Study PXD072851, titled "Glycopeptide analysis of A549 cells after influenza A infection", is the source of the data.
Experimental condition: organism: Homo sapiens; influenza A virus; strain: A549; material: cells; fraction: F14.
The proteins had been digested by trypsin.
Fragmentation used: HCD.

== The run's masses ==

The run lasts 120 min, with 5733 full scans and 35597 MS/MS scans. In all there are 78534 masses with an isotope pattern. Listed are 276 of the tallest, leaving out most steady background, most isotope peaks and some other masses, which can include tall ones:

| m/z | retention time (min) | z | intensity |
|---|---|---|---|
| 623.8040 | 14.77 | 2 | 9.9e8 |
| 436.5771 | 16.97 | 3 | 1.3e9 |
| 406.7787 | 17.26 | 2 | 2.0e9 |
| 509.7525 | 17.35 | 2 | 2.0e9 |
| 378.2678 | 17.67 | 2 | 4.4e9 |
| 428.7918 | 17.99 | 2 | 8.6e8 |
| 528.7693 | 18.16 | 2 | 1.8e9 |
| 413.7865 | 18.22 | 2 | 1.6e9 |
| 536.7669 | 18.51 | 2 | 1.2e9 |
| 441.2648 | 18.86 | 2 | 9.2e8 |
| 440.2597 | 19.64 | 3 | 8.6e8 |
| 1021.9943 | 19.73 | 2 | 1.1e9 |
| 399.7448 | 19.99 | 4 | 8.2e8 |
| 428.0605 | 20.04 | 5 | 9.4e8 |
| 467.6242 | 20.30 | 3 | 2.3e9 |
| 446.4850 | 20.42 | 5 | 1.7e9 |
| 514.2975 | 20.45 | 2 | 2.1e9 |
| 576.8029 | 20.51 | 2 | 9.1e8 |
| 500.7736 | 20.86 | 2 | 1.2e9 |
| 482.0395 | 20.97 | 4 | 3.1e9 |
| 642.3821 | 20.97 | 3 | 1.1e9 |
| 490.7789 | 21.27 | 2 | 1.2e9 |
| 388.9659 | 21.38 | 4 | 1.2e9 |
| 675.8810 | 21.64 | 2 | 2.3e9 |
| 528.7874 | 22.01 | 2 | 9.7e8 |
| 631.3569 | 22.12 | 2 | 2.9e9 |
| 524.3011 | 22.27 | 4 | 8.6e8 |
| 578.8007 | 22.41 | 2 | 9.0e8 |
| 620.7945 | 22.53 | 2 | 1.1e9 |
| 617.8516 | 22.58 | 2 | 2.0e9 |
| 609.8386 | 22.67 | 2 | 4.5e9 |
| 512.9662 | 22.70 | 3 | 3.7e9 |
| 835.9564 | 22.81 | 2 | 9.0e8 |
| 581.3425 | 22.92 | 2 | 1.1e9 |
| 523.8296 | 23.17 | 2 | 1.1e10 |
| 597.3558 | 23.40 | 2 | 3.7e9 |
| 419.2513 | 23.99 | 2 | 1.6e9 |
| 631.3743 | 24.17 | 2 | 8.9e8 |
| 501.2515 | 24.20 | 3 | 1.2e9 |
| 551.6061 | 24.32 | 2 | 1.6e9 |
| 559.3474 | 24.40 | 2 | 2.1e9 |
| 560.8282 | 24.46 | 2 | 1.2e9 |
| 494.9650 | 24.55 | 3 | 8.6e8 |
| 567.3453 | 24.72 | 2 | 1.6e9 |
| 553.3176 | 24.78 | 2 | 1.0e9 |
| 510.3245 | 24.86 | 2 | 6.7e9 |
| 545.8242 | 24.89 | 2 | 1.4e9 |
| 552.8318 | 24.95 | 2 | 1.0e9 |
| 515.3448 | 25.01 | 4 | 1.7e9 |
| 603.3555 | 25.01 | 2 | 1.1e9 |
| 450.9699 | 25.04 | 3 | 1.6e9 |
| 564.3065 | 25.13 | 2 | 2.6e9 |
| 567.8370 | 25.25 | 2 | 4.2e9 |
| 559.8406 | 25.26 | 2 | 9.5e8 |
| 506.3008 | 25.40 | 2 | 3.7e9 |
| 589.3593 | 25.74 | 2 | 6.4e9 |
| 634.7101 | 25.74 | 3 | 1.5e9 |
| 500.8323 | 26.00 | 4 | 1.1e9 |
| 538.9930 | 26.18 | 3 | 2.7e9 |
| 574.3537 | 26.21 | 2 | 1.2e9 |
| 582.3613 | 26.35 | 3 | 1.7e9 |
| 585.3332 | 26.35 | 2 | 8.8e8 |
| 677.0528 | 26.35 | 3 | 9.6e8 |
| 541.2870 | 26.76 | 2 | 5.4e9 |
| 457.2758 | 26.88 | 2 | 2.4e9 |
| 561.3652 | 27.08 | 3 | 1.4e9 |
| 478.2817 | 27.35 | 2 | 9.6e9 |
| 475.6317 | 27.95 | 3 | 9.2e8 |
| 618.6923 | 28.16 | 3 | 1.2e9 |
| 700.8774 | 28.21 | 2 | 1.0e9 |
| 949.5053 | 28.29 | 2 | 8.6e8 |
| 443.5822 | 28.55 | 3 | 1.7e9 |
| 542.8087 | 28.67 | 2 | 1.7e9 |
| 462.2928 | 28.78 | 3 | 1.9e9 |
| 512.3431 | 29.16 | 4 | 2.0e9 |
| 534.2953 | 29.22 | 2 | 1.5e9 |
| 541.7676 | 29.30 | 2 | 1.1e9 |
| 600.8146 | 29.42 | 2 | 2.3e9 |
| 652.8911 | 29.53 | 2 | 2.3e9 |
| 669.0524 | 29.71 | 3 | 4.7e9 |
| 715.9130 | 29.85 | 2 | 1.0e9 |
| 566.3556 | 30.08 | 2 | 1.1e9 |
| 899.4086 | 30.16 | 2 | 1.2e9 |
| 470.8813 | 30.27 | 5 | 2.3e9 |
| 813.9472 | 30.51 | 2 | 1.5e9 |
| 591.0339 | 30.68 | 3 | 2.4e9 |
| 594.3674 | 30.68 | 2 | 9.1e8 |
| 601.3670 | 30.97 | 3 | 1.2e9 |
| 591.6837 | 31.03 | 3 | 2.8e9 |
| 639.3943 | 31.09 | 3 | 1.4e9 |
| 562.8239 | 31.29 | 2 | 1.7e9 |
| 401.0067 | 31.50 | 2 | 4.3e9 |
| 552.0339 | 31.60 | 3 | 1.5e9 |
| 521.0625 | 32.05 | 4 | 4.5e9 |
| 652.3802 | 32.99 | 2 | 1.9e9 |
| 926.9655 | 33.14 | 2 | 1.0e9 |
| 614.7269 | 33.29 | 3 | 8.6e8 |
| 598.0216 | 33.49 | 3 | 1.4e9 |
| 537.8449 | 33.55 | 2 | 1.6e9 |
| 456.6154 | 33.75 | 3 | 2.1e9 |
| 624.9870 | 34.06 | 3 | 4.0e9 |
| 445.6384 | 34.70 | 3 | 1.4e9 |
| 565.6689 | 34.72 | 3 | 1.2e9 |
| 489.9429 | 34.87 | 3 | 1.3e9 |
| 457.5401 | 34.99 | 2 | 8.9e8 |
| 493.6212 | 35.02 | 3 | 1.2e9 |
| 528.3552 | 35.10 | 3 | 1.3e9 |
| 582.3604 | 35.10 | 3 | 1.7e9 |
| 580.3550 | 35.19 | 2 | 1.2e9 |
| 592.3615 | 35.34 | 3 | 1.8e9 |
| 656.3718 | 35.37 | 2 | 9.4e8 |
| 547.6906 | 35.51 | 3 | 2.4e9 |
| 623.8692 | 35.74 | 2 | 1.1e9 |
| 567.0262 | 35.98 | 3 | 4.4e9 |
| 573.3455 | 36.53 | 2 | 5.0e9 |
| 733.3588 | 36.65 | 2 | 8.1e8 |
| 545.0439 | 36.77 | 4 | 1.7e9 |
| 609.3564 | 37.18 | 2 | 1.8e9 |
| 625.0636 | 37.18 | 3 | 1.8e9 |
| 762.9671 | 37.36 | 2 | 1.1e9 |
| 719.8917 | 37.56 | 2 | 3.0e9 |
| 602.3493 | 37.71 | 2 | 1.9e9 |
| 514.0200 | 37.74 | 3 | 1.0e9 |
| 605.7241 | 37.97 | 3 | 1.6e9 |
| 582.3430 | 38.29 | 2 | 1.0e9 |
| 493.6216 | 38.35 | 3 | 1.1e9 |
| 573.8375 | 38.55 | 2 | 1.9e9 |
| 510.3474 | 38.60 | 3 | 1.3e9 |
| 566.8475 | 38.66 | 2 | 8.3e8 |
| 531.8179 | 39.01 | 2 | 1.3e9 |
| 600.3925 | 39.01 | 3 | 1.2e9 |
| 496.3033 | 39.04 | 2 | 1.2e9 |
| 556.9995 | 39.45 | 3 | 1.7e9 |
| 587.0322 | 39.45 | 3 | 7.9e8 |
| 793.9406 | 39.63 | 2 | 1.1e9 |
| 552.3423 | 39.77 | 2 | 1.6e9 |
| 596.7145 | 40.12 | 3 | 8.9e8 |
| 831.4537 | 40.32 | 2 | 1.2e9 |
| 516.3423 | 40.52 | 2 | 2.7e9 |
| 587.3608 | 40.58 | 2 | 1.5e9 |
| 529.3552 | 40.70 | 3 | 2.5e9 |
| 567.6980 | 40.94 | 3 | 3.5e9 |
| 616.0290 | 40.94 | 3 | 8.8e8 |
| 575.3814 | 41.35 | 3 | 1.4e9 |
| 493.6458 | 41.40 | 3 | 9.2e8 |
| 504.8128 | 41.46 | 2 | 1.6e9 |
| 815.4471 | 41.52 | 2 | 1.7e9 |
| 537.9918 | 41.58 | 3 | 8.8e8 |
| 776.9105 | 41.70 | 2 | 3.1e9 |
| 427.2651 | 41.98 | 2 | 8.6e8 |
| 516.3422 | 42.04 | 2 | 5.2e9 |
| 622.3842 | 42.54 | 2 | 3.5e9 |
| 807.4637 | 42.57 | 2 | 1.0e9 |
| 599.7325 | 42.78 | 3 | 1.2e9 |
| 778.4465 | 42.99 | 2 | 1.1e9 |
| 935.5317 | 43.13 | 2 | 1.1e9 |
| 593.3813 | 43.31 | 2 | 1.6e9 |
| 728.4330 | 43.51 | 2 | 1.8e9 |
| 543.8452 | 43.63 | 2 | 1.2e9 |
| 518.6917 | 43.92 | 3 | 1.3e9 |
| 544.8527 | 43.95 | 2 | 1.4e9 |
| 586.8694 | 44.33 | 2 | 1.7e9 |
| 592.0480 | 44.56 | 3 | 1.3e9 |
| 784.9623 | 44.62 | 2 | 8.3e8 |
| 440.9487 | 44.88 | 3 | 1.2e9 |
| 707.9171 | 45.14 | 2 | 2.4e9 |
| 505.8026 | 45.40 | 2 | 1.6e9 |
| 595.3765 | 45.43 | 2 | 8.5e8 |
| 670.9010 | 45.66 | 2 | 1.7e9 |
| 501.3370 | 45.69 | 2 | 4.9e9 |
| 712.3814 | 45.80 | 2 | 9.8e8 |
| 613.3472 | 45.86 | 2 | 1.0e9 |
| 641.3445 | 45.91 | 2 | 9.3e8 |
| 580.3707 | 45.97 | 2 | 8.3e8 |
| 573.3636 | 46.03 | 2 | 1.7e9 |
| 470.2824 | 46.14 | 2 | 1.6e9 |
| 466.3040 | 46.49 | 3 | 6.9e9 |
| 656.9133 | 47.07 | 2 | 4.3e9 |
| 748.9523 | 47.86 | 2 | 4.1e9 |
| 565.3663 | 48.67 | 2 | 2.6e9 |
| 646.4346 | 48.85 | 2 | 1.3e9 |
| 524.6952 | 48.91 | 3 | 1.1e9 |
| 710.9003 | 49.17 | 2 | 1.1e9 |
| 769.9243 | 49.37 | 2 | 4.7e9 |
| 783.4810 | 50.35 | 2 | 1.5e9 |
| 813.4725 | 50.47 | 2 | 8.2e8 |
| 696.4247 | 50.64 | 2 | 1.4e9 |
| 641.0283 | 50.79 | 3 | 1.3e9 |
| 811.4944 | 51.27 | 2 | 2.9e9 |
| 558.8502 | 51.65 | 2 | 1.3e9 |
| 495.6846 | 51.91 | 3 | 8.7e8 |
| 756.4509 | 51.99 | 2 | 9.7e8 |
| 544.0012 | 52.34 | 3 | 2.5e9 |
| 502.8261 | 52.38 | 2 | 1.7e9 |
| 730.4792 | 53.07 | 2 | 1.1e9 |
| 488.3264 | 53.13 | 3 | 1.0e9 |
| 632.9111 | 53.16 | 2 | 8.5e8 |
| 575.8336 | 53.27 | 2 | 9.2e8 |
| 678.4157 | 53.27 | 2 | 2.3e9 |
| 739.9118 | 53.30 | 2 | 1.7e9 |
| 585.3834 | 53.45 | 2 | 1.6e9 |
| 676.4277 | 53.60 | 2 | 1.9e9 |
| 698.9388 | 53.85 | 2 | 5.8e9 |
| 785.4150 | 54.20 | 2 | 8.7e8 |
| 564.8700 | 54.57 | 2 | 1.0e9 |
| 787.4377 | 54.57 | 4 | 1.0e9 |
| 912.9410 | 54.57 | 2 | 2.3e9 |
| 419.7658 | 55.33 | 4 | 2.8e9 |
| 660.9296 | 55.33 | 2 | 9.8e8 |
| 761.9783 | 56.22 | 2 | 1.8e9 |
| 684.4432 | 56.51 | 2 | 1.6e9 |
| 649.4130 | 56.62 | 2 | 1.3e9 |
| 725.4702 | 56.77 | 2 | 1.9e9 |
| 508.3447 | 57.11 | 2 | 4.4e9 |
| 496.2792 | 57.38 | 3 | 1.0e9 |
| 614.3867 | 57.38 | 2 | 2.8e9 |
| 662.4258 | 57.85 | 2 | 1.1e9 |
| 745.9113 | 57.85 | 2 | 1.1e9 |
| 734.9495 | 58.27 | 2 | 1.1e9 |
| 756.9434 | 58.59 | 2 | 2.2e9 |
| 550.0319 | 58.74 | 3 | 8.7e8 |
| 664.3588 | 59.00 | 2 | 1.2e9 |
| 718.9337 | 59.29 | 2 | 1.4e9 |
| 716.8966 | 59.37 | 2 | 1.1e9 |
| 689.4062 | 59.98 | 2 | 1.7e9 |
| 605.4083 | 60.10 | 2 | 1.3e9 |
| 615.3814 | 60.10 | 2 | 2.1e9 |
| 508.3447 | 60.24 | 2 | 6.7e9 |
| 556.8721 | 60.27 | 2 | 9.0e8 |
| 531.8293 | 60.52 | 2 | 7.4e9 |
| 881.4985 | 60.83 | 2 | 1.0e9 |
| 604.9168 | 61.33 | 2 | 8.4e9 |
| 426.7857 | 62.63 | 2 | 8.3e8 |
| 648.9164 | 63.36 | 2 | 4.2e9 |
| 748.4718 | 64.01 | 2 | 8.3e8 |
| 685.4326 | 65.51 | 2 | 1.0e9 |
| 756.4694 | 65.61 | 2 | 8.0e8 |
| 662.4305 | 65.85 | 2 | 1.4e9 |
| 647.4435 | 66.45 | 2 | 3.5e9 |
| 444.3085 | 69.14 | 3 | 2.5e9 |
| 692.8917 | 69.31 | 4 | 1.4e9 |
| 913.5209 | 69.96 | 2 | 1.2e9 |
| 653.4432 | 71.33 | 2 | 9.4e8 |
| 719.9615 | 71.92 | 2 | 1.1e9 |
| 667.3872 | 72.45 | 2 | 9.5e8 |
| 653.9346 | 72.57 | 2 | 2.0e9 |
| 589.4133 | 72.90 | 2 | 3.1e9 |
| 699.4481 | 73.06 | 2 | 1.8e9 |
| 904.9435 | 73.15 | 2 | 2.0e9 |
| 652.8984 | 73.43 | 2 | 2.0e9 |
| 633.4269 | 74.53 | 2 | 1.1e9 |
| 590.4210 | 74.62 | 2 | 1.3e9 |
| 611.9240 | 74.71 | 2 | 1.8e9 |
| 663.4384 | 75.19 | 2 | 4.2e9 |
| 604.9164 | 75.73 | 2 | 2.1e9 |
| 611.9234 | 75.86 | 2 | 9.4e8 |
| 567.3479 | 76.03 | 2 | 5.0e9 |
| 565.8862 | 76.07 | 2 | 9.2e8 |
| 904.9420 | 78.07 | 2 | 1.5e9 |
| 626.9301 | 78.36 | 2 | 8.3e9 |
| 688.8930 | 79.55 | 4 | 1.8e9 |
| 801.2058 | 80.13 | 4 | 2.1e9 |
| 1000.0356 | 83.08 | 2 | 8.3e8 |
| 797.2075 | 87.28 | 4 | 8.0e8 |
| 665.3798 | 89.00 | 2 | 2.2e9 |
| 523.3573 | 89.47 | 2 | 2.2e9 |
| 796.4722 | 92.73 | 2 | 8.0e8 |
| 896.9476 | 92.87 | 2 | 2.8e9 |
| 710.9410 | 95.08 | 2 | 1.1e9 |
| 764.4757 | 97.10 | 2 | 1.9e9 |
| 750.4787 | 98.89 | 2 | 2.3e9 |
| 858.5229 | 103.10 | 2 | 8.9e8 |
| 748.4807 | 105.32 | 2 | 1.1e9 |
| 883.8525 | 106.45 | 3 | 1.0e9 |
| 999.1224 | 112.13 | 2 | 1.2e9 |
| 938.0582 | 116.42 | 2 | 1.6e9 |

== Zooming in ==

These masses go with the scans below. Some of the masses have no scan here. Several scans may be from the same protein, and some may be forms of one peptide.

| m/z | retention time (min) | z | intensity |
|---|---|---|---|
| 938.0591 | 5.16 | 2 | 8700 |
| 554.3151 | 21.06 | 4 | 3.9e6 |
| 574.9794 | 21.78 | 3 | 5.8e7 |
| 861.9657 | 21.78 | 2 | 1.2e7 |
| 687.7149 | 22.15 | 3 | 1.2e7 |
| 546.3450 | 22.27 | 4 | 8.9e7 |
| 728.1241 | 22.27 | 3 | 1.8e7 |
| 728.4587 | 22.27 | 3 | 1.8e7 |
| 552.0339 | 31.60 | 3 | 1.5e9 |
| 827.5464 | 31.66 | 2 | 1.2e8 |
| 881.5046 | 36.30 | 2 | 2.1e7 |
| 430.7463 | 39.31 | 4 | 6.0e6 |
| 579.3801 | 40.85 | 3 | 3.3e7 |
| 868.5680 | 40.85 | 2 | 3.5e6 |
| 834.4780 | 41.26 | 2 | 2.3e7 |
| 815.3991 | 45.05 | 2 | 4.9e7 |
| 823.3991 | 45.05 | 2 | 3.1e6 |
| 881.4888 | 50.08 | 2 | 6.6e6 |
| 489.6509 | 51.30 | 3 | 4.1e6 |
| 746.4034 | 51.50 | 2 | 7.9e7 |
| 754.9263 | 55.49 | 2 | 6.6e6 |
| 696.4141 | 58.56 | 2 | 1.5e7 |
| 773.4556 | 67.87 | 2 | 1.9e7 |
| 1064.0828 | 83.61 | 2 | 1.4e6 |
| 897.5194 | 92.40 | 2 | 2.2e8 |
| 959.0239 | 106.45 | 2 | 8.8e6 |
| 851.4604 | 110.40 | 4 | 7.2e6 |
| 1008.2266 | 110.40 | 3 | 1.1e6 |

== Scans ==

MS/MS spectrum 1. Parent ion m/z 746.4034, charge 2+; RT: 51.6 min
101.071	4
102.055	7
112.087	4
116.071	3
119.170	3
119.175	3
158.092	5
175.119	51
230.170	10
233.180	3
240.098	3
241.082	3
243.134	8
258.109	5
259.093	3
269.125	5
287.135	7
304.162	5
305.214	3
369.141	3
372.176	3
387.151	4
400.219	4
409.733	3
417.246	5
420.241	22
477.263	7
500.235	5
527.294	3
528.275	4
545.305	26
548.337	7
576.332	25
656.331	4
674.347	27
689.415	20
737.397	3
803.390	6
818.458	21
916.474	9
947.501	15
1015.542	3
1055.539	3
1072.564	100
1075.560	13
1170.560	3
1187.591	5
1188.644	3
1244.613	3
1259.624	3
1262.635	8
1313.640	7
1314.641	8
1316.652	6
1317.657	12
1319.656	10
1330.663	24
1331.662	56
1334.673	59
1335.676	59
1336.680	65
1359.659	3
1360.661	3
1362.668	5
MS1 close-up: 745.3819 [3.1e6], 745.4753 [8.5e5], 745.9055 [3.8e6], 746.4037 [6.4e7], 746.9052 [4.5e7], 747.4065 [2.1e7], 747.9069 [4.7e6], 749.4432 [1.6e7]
Possible identities:
  [+304.2071]-DGVLEEQIER, 99%
Source protein: Nuclear cap-binding protein subunit 1 (NCBP1, Q09161)
Ions assigned: 1072.564 -> y9, 175.119 -> y1, 674.347 -> y5, 545.305 -> y4, 576.332 -> b3, 420.241 -> b1, 818.458 -> b5, 689.415 -> b4, 947.501 -> b6, 1075.560 -> b7, 916.474 -> y7, 243.134 -> int LE, 287.135 -> y2-NH3, 477.263 -> b2, 548.337 -> a3, 102.055 -> imm(E), 803.390 -> y6, 304.162 -> y2, 158.092 -> y1-NH3, 417.246 -> y3, 258.109 -> int EQ, 500.235 -> int LEEQ, 112.087 -> imm(R-NH3), 400.219 -> y3-NH3, 528.275 -> y4-NH3, 656.331 -> y5-H2O, 101.071 -> imm(Q), 387.151 -> int EEQ, 305.214 -> intact tag, 737.397 -> prec-H2O++, 527.294 -> y4-H2O, 369.141 -> int EEQ-H2O, 1015.542 -> y8, 1188.644 -> b8, 259.093 -> int EE, 372.176 -> int LEE, 240.098 -> int EQ-H2O, 241.082 -> int EE-H2O, 1055.539 -> y9-NH3

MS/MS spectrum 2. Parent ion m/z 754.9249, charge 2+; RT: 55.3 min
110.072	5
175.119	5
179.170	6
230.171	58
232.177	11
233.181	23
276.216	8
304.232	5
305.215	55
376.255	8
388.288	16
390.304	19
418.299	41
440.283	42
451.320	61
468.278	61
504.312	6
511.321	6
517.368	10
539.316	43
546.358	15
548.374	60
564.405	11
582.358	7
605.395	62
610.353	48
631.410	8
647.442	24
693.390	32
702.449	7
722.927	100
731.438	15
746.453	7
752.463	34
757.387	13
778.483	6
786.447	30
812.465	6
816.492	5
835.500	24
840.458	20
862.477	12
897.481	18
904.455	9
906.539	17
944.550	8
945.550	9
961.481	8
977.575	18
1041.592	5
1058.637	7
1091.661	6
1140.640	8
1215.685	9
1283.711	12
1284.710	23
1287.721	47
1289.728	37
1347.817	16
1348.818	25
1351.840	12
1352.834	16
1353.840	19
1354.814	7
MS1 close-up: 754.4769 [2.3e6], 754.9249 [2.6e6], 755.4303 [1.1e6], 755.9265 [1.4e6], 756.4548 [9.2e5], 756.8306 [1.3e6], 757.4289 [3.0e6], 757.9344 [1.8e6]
Possible identities:
  [+304.2071]-YAAM[+15.9949]FGPK[+304.2071], 99%
Source protein: Cysteine-rich protein 1 (CRIP1, P50238)
Ions assigned: 722.927 -> prec-CH4SO++, 605.395 -> y3, 468.278 -> b1, 451.320 -> y1, 548.374 -> y2, 305.215 -> intact tag, 610.353 -> b3, 539.316 -> b2, 440.283 -> a1, 752.463 -> y4, 693.390 -> b4-CH4SO, 835.500 -> y5-CH4SO, 840.458 -> b5-CH4SO, 977.575 -> y7-CH4SO, 897.481 -> b6-CH4SO, 906.539 -> y6-CH4SO, 757.387 -> b4, 904.455 -> b5, 961.481 -> b6, 582.358 -> a3, 511.321 -> a2

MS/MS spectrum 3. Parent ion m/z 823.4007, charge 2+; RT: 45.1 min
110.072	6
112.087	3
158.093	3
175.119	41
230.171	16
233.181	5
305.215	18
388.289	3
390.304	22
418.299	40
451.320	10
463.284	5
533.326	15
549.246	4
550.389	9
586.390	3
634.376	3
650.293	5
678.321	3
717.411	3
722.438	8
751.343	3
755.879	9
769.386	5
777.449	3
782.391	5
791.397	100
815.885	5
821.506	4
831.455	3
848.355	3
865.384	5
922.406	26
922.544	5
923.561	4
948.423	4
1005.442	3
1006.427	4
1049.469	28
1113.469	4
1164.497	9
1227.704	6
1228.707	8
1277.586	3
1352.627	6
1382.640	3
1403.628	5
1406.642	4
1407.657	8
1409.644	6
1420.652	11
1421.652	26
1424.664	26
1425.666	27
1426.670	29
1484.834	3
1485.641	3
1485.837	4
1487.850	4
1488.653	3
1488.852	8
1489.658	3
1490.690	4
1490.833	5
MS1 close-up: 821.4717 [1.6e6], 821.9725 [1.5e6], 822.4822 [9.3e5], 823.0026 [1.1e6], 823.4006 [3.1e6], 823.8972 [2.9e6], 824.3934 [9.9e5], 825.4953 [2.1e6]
Possible identities:
  [+304.2071]-LDTM[+15.9949]NTTC[+57.0215]VDR, 99%
Source protein: Nuclear cap-binding protein subunit 1 (NCBP1, Q09161)
Ions assigned: 791.397 -> prec-CH4SO++, 175.119 -> y1, 418.299 -> b1, 1049.469 -> y9-CH4SO, 390.304 -> a1, 305.215 -> intact tag, 533.326 -> b2, 1164.497 -> y10-CH4SO, 865.384 -> y7, 650.293 -> y5, 948.423 -> y8-CH4SO, 1113.469 -> y9, 549.246 -> y4, 634.376 -> b3, 112.087 -> imm(R-NH3), 848.355 -> y7-NH3, 831.455 -> b5-CH4SO, 158.093 -> y1-NH3, 717.411 -> b4-CH4SO, 751.343 -> y6

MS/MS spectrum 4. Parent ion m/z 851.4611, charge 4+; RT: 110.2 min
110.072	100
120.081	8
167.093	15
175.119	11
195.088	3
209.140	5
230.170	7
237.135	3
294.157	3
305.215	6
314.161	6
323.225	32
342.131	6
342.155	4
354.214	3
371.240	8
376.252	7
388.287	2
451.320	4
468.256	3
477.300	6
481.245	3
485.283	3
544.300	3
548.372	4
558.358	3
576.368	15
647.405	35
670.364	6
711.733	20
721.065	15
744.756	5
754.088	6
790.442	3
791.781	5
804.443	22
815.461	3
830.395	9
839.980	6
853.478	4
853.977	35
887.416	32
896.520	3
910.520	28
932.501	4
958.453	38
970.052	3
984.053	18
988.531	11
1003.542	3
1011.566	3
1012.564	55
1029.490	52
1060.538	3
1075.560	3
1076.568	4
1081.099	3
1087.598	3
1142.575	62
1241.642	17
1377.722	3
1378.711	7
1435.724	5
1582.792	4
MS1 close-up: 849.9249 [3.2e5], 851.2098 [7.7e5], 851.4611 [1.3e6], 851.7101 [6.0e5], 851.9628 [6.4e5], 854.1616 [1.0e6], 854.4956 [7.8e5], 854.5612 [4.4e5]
Possible identities: unidentified

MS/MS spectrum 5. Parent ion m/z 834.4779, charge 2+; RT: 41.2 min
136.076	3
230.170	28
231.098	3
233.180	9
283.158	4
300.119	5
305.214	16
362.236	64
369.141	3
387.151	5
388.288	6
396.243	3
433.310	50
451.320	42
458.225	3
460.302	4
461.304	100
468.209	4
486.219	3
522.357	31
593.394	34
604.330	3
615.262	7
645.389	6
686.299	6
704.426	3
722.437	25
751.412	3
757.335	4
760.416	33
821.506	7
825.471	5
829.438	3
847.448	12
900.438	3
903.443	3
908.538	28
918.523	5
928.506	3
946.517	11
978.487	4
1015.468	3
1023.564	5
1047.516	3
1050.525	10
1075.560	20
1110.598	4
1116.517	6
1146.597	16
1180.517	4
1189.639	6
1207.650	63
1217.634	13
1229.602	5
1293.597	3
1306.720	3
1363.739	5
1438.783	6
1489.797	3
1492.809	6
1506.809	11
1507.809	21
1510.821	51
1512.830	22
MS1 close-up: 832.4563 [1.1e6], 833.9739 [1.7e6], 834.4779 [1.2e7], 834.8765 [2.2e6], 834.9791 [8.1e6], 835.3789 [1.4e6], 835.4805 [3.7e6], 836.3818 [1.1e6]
Possible identities:
  [+304.2071]-GVPSDSVEAAK[+304.2071], 99%
Source protein: Nucleosome assembly protein 1-like 4 (NAP1L4, Q99733)
Ions assigned: 461.304 -> b2, 362.236 -> b1, 1207.650 -> y9, 433.310 -> a2, 451.320 -> y1, 593.394 -> y3, 760.416 -> b5, 522.357 -> y2, 908.538 -> y6, 722.437 -> y4, 1075.560 -> b8, 1146.597 -> b9, 305.214 -> intact tag, 1217.634 -> b10, 847.448 -> b6, 946.517 -> b7, 821.506 -> y5, 615.262 -> int PSDSVE, 1189.639 -> y9-H2O, 645.389 -> b4, 825.471 -> prec-H2O++, 300.119 -> int PSD, 387.151 -> int PSDS, 1023.564 -> y7, 918.523 -> a7, 1110.598 -> y8, 704.426 -> y4-H2O, 1306.720 -> y10, 829.438 -> b6-H2O, 928.506 -> b7-H2O, 486.219 -> int PSDSV, 604.330 -> y9++

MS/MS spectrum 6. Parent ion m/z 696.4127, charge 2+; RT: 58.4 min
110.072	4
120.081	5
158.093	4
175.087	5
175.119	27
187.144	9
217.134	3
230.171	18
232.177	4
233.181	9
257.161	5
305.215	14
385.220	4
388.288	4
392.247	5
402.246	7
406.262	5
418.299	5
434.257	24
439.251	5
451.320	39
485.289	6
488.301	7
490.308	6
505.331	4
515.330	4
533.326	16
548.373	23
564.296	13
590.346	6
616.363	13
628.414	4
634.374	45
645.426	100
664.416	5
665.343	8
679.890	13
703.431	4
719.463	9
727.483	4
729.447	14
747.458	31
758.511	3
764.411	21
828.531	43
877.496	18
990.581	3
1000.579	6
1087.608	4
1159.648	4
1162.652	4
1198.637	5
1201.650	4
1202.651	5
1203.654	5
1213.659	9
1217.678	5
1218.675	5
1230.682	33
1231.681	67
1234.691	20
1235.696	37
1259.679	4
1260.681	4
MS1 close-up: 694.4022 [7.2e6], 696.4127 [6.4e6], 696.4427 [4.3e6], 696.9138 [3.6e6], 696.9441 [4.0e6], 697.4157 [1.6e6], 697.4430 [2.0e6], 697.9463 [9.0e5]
Possible identities:
  [+304.2071]-SGDTVLIGAVR, 99%
Source protein: Kinase D-interacting substrate of 220 kDa (KIDINS220, Q9ULH0)
Ions assigned: 828.531 -> y8, 175.119 -> y1, 764.411 -> b5, 877.496 -> b6, 305.215 -> intact tag, 564.296 -> b3, 665.343 -> b4, 402.246 -> y4, 1000.579 -> y10, 392.247 -> b1, 257.161 -> y2-NH3, 158.093 -> y1-NH3, 628.414 -> y6, 385.220 -> y4-NH3, 515.330 -> y5, 727.483 -> y7, 990.581 -> b7

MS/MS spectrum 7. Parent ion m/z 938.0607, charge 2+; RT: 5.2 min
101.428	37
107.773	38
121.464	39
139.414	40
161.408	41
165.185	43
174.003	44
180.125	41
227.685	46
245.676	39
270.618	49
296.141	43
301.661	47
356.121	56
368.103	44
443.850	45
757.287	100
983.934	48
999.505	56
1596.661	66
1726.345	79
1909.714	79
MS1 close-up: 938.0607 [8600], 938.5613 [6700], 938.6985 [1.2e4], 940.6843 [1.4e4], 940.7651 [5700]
Possible identities: not identified

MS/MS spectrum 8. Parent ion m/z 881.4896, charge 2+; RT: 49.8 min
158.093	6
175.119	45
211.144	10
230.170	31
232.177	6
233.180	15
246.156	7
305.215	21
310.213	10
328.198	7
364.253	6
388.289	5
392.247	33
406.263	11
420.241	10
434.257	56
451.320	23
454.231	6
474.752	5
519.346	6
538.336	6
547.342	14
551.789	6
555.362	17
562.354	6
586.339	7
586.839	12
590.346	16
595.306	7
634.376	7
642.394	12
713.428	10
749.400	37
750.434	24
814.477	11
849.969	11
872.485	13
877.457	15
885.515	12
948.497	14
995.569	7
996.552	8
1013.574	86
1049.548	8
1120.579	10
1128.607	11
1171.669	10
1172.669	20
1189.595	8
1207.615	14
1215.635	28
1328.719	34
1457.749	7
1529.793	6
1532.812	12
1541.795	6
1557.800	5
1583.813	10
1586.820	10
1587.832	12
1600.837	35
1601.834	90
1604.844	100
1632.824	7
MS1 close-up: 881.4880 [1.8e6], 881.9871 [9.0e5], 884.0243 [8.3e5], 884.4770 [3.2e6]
Possible identities:
  [+304.2071]-ELSDQATASPIVAR, 99%
Source protein: WD repeat-containing protein 44 (WDR44, Q5JSH3)
Ions assigned: 1013.574 -> y10, 434.257 -> b1, 175.119 -> y1, 749.400 -> b4, 1328.719 -> y13, 1215.635 -> y12, 305.215 -> intact tag, 555.362 -> y5, 877.457 -> b5, 948.497 -> b6, 1207.615 -> b9, 547.342 -> b2, 872.485 -> prec-H2O++, 642.394 -> y6, 885.515 -> y9, 406.263 -> a1, 814.477 -> y8, 1128.607 -> y11, 713.428 -> y7, 1120.579 -> b8, 310.213 -> int PIV, 211.144 -> int PI, 1189.595 -> b9-H2O, 996.552 -> y10-NH3, 1049.548 -> b7, 634.376 -> b3, 995.569 -> y10-H2O, 328.198 -> y3-NH3, 246.156 -> y2, 538.336 -> y5-NH3, 519.346 -> a2, 158.093 -> y1-NH3

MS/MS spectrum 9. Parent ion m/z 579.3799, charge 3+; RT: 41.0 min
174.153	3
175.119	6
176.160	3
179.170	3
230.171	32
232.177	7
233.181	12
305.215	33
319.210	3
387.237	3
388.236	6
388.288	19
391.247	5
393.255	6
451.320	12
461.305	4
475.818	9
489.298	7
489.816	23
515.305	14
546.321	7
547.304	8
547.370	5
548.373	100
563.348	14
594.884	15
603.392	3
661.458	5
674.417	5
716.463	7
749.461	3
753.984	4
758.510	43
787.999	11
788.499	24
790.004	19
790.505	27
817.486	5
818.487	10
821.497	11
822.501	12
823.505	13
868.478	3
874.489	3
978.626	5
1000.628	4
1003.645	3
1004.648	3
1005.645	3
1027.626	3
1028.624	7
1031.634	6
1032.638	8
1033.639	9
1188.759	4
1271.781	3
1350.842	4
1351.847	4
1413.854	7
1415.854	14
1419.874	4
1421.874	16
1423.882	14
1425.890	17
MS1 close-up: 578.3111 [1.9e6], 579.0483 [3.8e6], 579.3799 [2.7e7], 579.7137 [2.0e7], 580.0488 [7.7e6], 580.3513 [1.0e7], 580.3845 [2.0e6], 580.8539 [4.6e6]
Possible identities:
  [+304.2071]-PSGK[+304.2071]PLPK[+304.2071], 99%
Source protein: Protein DEK (DEK, P35659)
Ions assigned: 548.373 -> y2, 758.510 -> y4, 305.215 -> intact tag, 489.816 -> b4++, 594.884 -> b6++, 451.320 -> y1, 489.298 -> b2, 546.321 -> b3, 978.626 -> b4, 661.458 -> y3, 674.417 -> int SGK[+304.2071]P, 461.305 -> a2, 1188.759 -> b6

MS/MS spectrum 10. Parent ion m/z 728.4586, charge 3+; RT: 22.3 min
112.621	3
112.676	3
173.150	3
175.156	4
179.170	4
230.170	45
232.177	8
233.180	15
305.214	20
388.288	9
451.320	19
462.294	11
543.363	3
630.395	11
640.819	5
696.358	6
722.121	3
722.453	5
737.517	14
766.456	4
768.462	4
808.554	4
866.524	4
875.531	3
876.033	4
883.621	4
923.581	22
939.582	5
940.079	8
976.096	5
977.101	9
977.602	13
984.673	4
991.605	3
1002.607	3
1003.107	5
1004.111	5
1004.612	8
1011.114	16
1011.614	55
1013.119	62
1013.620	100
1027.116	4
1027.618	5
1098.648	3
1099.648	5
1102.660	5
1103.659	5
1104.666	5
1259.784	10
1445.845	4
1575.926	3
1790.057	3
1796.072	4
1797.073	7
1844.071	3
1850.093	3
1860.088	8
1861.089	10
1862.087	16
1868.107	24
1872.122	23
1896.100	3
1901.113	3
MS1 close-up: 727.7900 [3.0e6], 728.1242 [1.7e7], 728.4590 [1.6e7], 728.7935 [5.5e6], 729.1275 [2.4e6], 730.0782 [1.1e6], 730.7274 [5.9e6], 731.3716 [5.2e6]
Possible identities:
  [+304.2071]-K[+304.2071]ADSSTTK[+304.2071]K[+304.2071] with an M+1 precursor, 99%
Source protein: Protein DEK (DEK, P35659)
Ions assigned: 923.581 -> b3, 305.214 -> intact tag, 451.320 -> y1, 737.517 -> b1, 462.294 -> b3++, 630.395 -> y6++, 1259.784 -> y6, 722.453 -> prec-NH3+++, 1445.845 -> y8, 808.554 -> b2, 883.621 -> y2, 866.524 -> b8++, 984.673 -> y3, 722.121 -> prec-H2O+++, 543.363 -> y4++

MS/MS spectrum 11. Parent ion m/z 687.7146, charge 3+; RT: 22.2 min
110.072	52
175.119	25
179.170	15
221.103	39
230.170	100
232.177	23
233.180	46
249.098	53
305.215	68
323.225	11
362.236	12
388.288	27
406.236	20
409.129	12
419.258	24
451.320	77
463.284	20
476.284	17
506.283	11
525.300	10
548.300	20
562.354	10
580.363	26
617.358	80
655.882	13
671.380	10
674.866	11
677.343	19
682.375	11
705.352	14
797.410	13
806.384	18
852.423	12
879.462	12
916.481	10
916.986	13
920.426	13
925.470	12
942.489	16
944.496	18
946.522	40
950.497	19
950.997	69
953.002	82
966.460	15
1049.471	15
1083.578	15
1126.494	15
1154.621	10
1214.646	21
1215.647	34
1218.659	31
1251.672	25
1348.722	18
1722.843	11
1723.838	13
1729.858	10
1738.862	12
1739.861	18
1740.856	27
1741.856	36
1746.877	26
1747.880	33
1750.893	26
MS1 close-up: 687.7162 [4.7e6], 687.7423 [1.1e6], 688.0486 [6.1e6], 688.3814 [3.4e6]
Possible identities:
  [+304.2071]-NEEENEK[+304.2071]EK[+304.2071], 90%
Source protein: Proteasome adapter and scaffold protein ECM29 (ECPAS, Q5VYK3)
Ions assigned: 451.320 -> y1, 305.215 -> intact tag, 580.363 -> y2, 419.258 -> b1, 548.300 -> b2, 677.343 -> b3, 806.384 -> b4, 1049.471 -> b6, 920.426 -> b5, 562.354 -> y2-H2O

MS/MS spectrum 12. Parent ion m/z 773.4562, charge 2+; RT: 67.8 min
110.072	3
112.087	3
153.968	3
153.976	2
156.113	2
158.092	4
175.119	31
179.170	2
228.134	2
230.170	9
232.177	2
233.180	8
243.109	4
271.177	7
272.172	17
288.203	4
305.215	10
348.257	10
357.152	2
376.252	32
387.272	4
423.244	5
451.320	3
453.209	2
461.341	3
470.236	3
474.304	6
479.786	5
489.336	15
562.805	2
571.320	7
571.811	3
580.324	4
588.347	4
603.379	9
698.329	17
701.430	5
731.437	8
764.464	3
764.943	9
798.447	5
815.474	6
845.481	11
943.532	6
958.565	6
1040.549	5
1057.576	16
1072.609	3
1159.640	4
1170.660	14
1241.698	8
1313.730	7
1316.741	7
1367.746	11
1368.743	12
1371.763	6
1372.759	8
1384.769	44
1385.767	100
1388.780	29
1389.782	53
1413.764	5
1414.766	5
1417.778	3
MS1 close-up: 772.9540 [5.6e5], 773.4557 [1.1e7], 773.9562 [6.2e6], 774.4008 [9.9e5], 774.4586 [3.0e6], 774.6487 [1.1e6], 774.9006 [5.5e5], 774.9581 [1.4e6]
Possible identities:
  [+304.2071]-AINQNLNSVLR, 99%
Source protein: Kinase D-interacting substrate of 220 kDa (KIDINS220, Q9ULH0)
Ions assigned: 376.252 -> b1, 175.119 -> y1, 1057.576 -> y9, 489.336 -> b2, 1170.660 -> y10, 845.481 -> b5, 305.215 -> intact tag, 348.257 -> a1, 603.379 -> b3, 764.943 -> prec-NH3++, 731.437 -> b4, 271.177 -> y2-NH3, 571.320 -> y5-NH3, 815.474 -> y7, 474.304 -> y4, 943.532 -> y8, 958.565 -> b6, 701.430 -> y6, 798.447 -> y7-NH3, 1040.549 -> y9-NH3, 158.092 -> y1-NH3, 288.203 -> y2, 588.347 -> y5, 387.272 -> y3, 1159.640 -> b8, 470.236 -> int INQN, 1072.609 -> b7, 112.087 -> imm(R-NH3), 461.341 -> a2, 357.152 -> int NQN

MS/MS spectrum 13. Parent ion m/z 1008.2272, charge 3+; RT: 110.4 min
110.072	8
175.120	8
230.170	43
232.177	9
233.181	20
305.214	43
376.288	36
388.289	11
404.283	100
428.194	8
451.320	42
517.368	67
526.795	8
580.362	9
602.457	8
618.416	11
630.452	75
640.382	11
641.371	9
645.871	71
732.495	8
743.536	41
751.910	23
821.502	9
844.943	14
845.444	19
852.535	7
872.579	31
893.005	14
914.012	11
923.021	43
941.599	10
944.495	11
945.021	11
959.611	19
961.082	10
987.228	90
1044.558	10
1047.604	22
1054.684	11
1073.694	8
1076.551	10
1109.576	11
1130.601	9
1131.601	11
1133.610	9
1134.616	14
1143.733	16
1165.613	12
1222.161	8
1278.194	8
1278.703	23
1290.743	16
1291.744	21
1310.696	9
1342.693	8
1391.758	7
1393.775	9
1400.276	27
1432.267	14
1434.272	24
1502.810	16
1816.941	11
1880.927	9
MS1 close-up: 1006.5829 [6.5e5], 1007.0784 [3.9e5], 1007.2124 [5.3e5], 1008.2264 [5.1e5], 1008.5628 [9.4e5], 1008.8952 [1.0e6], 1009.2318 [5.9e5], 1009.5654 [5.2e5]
Possible identities:
  [+304.2071]-VLLIESLATM[+15.9949]EPDSRPELQEK[+304.2071], 98%
Source protein: Proteasome adapter and scaffold protein ECM29 (ECPAS, Q5VYK3)
Ions assigned: 404.283 -> b1, 630.452 -> b3, 645.871 -> y8++, 517.368 -> b2, 305.214 -> intact tag, 451.320 -> y1, 743.536 -> b4, 376.288 -> a1, 872.579 -> b5, 751.910 -> y10++, 1047.604 -> y6, 1291.744 -> y8 13C, 959.611 -> b6, 1290.743 -> y8, 1502.810 -> y10, 1143.733 -> b8, 1054.684 -> b7-H2O, 941.599 -> b6-H2O, 821.502 -> y4, 580.362 -> y2, 602.457 -> a3, 1222.161 -> b19++

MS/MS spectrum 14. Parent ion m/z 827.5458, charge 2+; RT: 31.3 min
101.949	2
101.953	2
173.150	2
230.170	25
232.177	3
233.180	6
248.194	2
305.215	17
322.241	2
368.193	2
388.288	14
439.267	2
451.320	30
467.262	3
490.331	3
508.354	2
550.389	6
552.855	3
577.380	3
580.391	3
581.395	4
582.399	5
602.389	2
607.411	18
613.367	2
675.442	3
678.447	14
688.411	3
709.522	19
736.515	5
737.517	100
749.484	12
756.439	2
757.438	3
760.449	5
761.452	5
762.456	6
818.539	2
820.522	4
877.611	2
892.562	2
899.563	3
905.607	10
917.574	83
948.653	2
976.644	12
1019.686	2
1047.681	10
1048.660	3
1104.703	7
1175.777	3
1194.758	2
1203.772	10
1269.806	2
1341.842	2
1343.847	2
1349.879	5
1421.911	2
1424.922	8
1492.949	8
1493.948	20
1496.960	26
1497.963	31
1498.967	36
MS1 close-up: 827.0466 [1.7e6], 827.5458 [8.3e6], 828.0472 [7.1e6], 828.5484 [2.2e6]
Possible identities:
  [+304.2071]-K[+304.2071]PAAAGVK[+304.2071], 99%
Source protein: Histone H1.5 (H1-5, P16401)
Ions assigned: 737.517 -> b1, 917.574 -> y7, 451.320 -> y1, 709.522 -> a1, 607.411 -> y3, 305.215 -> intact tag, 678.447 -> y4, 976.644 -> b4, 749.484 -> y5, 1047.681 -> b5, 905.607 -> b3, 1203.772 -> b7, 1104.703 -> b6, 550.389 -> y2, 820.522 -> y6, 1175.777 -> a7, 467.262 -> int PAAAGV, 552.855 -> b6++, 877.611 -> a3, 948.653 -> a4, 818.539 -> prec-H2O++, 368.193 -> int PAAAG, 602.389 -> b7++, 1019.686 -> a5

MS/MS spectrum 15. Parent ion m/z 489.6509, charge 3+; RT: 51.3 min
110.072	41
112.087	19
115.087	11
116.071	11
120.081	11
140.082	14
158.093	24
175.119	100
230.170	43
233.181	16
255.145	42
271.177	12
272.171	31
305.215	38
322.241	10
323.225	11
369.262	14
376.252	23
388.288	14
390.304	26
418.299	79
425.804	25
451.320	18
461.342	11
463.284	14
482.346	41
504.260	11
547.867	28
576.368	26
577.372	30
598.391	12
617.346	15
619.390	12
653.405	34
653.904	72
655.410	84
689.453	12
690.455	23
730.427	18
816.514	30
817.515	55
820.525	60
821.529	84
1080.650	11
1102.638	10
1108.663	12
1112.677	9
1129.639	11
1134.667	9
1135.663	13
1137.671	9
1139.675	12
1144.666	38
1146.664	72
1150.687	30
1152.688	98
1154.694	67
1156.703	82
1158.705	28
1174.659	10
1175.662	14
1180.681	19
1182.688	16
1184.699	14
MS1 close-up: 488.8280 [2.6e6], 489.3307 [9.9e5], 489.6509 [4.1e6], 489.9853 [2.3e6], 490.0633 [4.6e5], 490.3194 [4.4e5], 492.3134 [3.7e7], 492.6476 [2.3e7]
Possible identities:
  [+304.2071]-K[+304.2071]LLMTPR, 99%
Source protein: Protein Red (IK, Q13123)
Ions assigned: 175.119 -> y1, 255.145 -> y2-NH3, 482.346 -> b3++, 305.215 -> intact tag, 272.171 -> y2, 547.867 -> b4++, 425.804 -> b2++, 158.093 -> y1-NH3, 112.087 -> imm(R-NH3), 730.427 -> y6, 617.346 -> y5, 369.262 -> b1++, 598.391 -> b5++, 504.260 -> y4

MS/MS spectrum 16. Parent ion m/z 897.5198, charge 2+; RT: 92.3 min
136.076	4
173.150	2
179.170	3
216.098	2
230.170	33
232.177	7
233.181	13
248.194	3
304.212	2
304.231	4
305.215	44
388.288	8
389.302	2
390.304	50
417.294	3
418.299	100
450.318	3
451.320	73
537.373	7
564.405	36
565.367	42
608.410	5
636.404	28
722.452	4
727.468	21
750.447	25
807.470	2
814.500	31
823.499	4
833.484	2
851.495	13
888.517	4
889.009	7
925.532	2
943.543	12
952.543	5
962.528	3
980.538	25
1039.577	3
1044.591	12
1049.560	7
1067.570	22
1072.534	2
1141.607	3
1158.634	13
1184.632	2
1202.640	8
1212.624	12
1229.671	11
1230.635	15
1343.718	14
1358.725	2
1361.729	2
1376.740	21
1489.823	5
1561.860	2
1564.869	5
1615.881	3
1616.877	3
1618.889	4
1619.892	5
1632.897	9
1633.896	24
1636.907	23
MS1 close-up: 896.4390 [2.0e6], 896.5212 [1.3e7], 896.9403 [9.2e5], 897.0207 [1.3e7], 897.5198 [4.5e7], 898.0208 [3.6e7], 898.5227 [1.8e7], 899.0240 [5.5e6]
Possible identities:
  [+304.2071]-IFANTESYLK[+304.2071], 99%
Source protein: Nuclear cap-binding protein subunit 1 (NCBP1, Q09161)
Ions assigned: 418.299 -> b1, 451.320 -> y1, 390.304 -> a1, 305.215 -> intact tag, 565.367 -> b2, 564.405 -> y2, 814.500 -> y4, 636.404 -> b3, 750.447 -> b4, 980.538 -> b6, 1067.570 -> b7, 727.468 -> y3, 1376.740 -> y9, 1230.635 -> b8, 1343.718 -> b9, 1158.634 -> y7, 851.495 -> b5, 1044.591 -> y6, 943.543 -> y5, 1212.624 -> b8-H2O, 1229.671 -> y8, 1202.640 -> a8, 889.009 -> prec-NH3++, 1049.560 -> b7-H2O, 537.373 -> a2, 608.410 -> a3, 952.543 -> a6, 722.452 -> a4, 888.517 -> prec-H2O++, 823.499 -> a5, 136.076 -> imm(Y), 962.528 -> b6-H2O, 1039.577 -> a7, 1141.607 -> y7-NH3, 925.532 -> y5-H2O, 833.484 -> b5-H2O, 1358.725 -> y9-H2O, 216.098 -> int NT

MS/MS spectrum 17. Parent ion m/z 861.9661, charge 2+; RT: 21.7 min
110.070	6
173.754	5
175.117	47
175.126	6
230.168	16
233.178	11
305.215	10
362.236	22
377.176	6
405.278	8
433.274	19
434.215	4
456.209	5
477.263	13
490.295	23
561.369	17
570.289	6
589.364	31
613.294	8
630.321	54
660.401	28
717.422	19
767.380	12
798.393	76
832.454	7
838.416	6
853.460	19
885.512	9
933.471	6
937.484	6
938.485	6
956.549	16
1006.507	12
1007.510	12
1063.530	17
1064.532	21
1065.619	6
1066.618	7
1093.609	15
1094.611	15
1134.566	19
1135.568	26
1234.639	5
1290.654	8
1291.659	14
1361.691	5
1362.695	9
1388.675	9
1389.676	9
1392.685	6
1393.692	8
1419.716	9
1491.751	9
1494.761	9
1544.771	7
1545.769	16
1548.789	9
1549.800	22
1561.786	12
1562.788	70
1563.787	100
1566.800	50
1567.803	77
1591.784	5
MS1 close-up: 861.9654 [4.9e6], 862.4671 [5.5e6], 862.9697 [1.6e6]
Possible identities:
  [+304.2071]-GAGVAGPAAHPGVSDR, 99%
Source protein: Glucoside xylosyltransferase 1 (GXYLT1, Q4G148)
Ions assigned: 630.321 -> y6, 175.117 -> y1, 589.364 -> b4, 660.401 -> b5, 1135.568 -> y12 13C, 490.295 -> b3, 362.236 -> b1, 1064.532 -> y11 13C, 433.274 -> b2, 1134.566 -> y12, 717.422 -> b6, 561.369 -> a4, 1063.530 -> y11, 956.549 -> b9, 1094.611 -> b10 13C, 1093.609 -> b10, 767.380 -> y7, 1007.510 -> y10 13C, 1006.507 -> y10, 305.215 -> intact tag, 885.512 -> b8, 1290.654 -> y14, 405.278 -> a2, 613.294 -> y6-NH3, 1066.618 -> a10 13C, 838.416 -> y8, 110.070 -> imm(H), 1065.619 -> a10, 377.176 -> y3, 456.209 -> int PGVSD, 1361.691 -> y15

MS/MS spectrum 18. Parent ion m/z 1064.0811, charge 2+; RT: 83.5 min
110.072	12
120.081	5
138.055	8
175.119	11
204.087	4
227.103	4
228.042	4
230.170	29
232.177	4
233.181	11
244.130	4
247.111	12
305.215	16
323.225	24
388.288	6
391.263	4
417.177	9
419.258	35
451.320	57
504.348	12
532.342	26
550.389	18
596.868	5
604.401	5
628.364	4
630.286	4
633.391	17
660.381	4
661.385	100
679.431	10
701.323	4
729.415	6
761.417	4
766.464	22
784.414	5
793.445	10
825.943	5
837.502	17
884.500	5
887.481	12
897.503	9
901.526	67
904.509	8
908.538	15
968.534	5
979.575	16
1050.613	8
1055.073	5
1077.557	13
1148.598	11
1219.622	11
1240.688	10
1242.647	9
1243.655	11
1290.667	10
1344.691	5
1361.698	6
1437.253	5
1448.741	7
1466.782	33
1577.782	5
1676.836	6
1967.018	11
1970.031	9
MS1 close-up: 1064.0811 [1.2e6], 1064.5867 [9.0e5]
Possible identities:
  [+304.2071]-NLEPEW[+3.9949]AAAASEVK[+304.2071], 90%
Source protein: Protein disulfide-isomerase A6 (PDIA6, Q15084)
Ions assigned: 661.385 -> b3, 451.320 -> y1, 419.258 -> b1, 1466.782 -> y11, 532.342 -> b2, 766.464 -> y4, 550.389 -> y2, 837.502 -> y5, 633.391 -> a3, 979.575 -> y7, 305.215 -> intact tag, 908.538 -> y6, 1077.557 -> b6, 504.348 -> a2, 887.481 -> b5, 1148.598 -> b7, 1219.622 -> b8, 1290.667 -> b9, 1240.688 -> y9, 679.431 -> y3, 417.177 -> int PEW[+3.9949], 1050.613 -> y8, 1448.741 -> b11, 1361.698 -> b10, 1676.836 -> b13, 1055.073 -> prec-H2O++, 1577.782 -> b12, 227.103 -> int EP, 630.286 -> int PEW[+3.9949]AAA, 391.263 -> a1

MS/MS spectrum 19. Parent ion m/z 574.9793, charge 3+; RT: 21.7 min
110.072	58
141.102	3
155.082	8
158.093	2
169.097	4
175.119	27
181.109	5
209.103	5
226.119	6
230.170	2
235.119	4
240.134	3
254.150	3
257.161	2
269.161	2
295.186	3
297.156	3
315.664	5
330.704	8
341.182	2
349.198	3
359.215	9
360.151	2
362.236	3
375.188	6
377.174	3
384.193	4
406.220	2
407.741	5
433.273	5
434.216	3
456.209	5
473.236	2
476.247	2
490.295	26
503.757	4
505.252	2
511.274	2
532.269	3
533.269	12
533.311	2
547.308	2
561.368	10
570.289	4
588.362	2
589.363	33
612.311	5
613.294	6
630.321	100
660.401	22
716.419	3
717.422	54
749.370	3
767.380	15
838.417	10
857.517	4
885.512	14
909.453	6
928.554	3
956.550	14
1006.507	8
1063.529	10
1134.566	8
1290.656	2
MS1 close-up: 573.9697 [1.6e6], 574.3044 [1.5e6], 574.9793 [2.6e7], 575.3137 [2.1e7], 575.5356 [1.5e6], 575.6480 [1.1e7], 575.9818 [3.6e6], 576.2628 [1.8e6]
The same neutral mass as scan 17, in a different charge state and at about the same time. The peaks in common include scan 17's y3, y6, y7, y8, y10, y11, y12 and y14.
Possible identities:
  [+304.2071]-GAGVAGPAAHPGVSDR, 99%
Source protein: Glucoside xylosyltransferase 1 (GXYLT1, Q4G148)
Ions assigned: 630.321 -> y6, 110.072 -> imm(H), 717.422 -> b6, 589.363 -> b4, 175.119 -> y1, 490.295 -> b3, 660.401 -> b5, 767.380 -> y7, 956.550 -> b9, 885.512 -> b8, 533.269 -> y5, 561.368 -> a4, 838.417 -> y8, 1063.529 -> y11, 1006.507 -> y10, 1134.566 -> y12, 155.082 -> int GP, 226.119 -> int AGP, 909.453 -> y9, 613.294 -> y6-NH3, 375.188 -> y7-H2O++, 433.273 -> b2, 456.209 -> int PGVSD, 209.103 -> int AH, 612.311 -> y6-H2O, 181.109 -> int AH-CO, 315.664 -> y6++, 169.097 -> int PA, 857.517 -> a8, 235.119 -> int HP, 384.193 -> y7++, 503.757 -> y10++, 928.554 -> a9, 532.269 -> y11++, 254.150 -> int PGV, 362.236 -> b1, 240.134 -> int PAA, 141.102 -> int PA-CO, 297.156 -> int AGPA, 749.370 -> y7-H2O, 377.174 -> y3, 360.151 -> y3-NH3, 476.247 -> y4, 158.093 -> y1-NH3, 341.182 -> int PGVS, 547.308 -> b10++, 1290.656 -> y14

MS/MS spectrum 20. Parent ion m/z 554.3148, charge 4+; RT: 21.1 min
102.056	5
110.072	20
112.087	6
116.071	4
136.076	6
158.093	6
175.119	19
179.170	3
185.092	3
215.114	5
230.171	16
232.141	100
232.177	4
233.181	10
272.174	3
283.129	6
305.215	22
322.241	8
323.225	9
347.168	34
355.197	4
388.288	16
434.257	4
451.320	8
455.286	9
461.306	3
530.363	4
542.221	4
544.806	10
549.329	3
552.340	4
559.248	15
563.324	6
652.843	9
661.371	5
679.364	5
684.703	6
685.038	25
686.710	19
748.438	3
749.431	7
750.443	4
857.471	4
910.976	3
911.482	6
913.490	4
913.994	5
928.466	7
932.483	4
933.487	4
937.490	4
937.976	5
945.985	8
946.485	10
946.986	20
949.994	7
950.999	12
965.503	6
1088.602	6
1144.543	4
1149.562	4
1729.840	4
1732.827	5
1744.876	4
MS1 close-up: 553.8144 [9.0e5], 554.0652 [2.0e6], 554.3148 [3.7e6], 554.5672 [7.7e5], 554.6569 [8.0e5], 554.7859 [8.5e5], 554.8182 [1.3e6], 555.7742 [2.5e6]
Possible identities:
  [+304.2071]-GK[+304.2071]DSEPK[+304.2071]PDDGR with an M+1 precursor, 99%
Source protein: Kinase D-interacting substrate of 220 kDa (KIDINS220, Q9ULH0)
Ions assigned: 232.141 -> y2, 347.168 -> y3, 305.215 -> intact tag, 175.119 -> y1, 559.248 -> y5, 544.806 -> y7++, 652.843 -> y9++, 455.286 -> b3++, 563.324 -> b5++, 112.087 -> imm(R-NH3), 158.093 -> y1-NH3, 1088.602 -> y7, 102.056 -> imm(E), 215.114 -> y2-NH3, 661.371 -> b10+++, 552.340 -> b7+++, 542.221 -> y5-NH3, 857.471 -> int PK[+304.2071]PDD

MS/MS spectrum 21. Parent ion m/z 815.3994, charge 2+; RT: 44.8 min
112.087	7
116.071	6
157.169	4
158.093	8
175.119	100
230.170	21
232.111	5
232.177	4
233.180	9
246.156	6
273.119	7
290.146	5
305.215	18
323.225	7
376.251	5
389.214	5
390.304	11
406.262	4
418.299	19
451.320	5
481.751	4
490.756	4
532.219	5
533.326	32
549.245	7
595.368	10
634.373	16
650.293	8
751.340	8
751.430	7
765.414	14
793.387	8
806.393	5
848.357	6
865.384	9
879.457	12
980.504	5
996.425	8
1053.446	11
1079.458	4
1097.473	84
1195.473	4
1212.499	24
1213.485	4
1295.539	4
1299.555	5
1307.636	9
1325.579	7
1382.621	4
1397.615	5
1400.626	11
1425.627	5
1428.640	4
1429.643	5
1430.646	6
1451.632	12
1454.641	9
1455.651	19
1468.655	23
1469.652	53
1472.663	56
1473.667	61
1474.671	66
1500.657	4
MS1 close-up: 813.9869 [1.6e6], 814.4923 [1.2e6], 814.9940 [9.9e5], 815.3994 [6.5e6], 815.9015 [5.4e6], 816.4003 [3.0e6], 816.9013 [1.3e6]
Relative to scan 3, this peptide measures about 16.00 Da lighter. The peaks in common include that scan's b1, b2, b3, y1, y4, y5, y6 and y7. Moved by the same mass: scan 3's y9 to 1097.473.
Possible identities:
  [+304.2071]-LDTMNTTC[+57.0215]VDR, 99%
Source protein: Nuclear cap-binding protein subunit 1 (NCBP1, Q09161)
Ions assigned: 175.119 -> y1, 1097.473 -> y9, 533.326 -> b2, 1212.499 -> y10, 418.299 -> b1, 305.215 -> intact tag, 634.373 -> b3, 765.414 -> b4, 879.457 -> b5, 390.304 -> a1, 865.384 -> y7, 650.293 -> y5, 996.425 -> y8, 751.340 -> y6, 158.093 -> y1-NH3, 273.119 -> y2-NH3, 549.245 -> y4, 112.087 -> imm(R-NH3), 848.357 -> y7-NH3, 532.219 -> y4-NH3, 980.504 -> b6, 389.214 -> y3, 290.146 -> y2, 806.393 -> prec-H2O++, 1195.473 -> y10-NH3, 1079.458 -> y9-H2O

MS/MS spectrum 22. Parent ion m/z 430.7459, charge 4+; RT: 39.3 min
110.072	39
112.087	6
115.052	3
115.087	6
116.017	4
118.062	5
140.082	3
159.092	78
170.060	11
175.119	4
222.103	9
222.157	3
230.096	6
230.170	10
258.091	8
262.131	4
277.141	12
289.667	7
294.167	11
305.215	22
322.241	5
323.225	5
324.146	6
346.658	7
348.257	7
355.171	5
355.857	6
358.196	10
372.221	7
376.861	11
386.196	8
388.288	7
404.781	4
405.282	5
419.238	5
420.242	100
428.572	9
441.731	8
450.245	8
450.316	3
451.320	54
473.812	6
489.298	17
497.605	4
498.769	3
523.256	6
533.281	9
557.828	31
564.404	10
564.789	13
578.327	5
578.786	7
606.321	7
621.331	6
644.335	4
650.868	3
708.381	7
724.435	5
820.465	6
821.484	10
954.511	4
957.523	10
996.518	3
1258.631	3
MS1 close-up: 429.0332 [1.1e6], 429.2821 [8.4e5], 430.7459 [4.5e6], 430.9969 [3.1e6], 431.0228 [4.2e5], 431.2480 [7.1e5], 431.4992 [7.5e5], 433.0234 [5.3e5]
Possible identities:
  [+304.2071]-DWHRPC[+57.0215]LK[+304.2071], 99%
Source protein: Cysteine-rich protein 1 (CRIP1, P50238)
Ions assigned: 420.242 -> b1, 159.092 -> imm(W), 451.320 -> y1, 110.072 -> imm(H), 557.828 -> y6++, 305.215 -> intact tag, 489.298 -> y5++, 294.167 -> int HR, 564.404 -> y2, 821.484 -> y4, 450.245 -> b4++, 441.731 -> b4-NH3++, 258.091 -> int PC[+57.0215], 386.196 -> b6+++, 606.321 -> b2, 578.786 -> b6++, 372.221 -> y6+++, 230.096 -> int PC[+57.0215]-CO, 112.087 -> imm(R-NH3), 324.146 -> int WH, 578.327 -> a2, 724.435 -> y3, 650.868 -> y7++, 498.769 -> b5++

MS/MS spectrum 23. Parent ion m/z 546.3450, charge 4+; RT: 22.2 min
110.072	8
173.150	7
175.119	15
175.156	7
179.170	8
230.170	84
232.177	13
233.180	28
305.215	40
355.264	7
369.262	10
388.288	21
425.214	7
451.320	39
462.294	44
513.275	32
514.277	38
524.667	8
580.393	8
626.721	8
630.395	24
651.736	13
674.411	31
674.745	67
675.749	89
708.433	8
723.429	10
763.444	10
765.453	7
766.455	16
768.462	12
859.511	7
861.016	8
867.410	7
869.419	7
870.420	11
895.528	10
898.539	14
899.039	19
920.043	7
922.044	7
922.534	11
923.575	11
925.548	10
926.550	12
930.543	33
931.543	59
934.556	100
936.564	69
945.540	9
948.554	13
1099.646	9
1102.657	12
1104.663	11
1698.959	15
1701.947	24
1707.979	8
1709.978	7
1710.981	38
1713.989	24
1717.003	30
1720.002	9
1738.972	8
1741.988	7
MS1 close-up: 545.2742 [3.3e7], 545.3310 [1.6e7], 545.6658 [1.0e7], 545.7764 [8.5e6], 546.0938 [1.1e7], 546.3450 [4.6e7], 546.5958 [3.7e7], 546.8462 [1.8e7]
Possible identities:
  [+304.2071]-K[+304.2071]ADSSTTK[+304.2071]K[+304.2071], 90%
Source protein: Protein DEK (DEK, P35659)
Ions assigned: 462.294 -> b3++, 305.215 -> intact tag, 451.320 -> y1, 630.395 -> y6++, 923.575 -> b3, 369.262 -> b1++, 723.429 -> y8++

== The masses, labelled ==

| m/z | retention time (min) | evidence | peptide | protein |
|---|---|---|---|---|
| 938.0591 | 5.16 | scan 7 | no label | - |
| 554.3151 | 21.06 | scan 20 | [+304.2071]-GK[+304.2071]DSEPK[+304.2071]PDDGR with an M+1 precursor | KIDINS220 |
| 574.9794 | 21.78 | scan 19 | [+304.2071]-GAGVAGPAAHPGVSDR | GXYLT1 |
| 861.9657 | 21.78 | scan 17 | [+304.2071]-GAGVAGPAAHPGVSDR | GXYLT1 |
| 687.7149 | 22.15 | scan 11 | [+304.2071]-NEEENEK[+304.2071]EK[+304.2071] | ECPAS |
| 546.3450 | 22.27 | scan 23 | [+304.2071]-K[+304.2071]ADSSTTK[+304.2071]K[+304.2071] | DEK |
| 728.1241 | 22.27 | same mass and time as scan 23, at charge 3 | [+304.2071]-K[+304.2071]ADSSTTK[+304.2071]K[+304.2071] | DEK |
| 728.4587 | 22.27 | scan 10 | [+304.2071]-K[+304.2071]ADSSTTK[+304.2071]K[+304.2071] with an M+1 precursor | DEK |
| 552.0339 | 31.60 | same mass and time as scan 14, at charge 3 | [+304.2071]-K[+304.2071]PAAAGVK[+304.2071] | H1-5 |
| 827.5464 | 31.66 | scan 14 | [+304.2071]-K[+304.2071]PAAAGVK[+304.2071] | H1-5 |
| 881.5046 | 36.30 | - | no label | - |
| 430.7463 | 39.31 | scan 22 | [+304.2071]-DWHRPC[+57.0215]LK[+304.2071] | CRIP1 |
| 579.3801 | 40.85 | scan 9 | [+304.2071]-PSGK[+304.2071]PLPK[+304.2071] | DEK |
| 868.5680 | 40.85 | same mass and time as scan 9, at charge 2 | [+304.2071]-PSGK[+304.2071]PLPK[+304.2071] | DEK |
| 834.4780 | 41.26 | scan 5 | [+304.2071]-GVPSDSVEAAK[+304.2071] | NAP1L4 |
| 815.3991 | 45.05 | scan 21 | [+304.2071]-LDTMNTTC[+57.0215]VDR | NCBP1 |
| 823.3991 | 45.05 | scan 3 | [+304.2071]-LDTM[+15.9949]NTTC[+57.0215]VDR | NCBP1 |
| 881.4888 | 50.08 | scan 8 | [+304.2071]-ELSDQATASPIVAR | WDR44 |
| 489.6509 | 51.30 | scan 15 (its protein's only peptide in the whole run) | [+304.2071]-K[+304.2071]LLMTPR | IK (rests on one peptide) |
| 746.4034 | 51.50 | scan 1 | [+304.2071]-DGVLEEQIER | NCBP1 |
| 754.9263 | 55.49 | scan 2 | [+304.2071]-YAAM[+15.9949]FGPK[+304.2071] | CRIP1 |
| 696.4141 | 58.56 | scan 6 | [+304.2071]-SGDTVLIGAVR | KIDINS220 |
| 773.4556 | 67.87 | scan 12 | [+304.2071]-AINQNLNSVLR | KIDINS220 |
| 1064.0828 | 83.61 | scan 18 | [+304.2071]-NLEPEW[+3.9949]AAAASEVK[+304.2071] | PDIA6 |
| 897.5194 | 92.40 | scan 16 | [+304.2071]-IFANTESYLK[+304.2071] | NCBP1 |
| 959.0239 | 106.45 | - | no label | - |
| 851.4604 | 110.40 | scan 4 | no label | - |
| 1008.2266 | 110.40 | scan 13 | [+304.2071]-VLLIESLATM[+15.9949]EPDSRPELQEK[+304.2071] | ECPAS |

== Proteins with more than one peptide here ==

- Scans 1, 3, 16 and 21: 3 peptides of Nuclear cap-binding protein subunit 1 (NCBP1, Q09161). These scans cover residues 195-204, 402-412 and 685-694 of its 790 residues.
- Scans 2 and 22: 2 peptides of Cysteine-rich protein 1 (CRIP1, P50238). These scans cover residues 23-30 and 57-64 of its 77 residues.
- Scans 6, 12 and 20: 3 peptides of Kinase D-interacting substrate of 220 kDa (KIDINS220, Q9ULH0). These scans cover residues 268-278, 814-824 and 1436-1447 of its 1771 residues.
- Scans 9, 10 and 23: 2 peptides of Protein DEK (DEK, P35659). These scans cover residues 188-195 and 284-292 of its 375 residues.
- Scans 11 and 13: 2 peptides of Proteasome adapter and scaffold protein ECM29 (ECPAS, Q5VYK3). These scans cover residues 1677-1685 and 1813-1833 of its 1845 residues.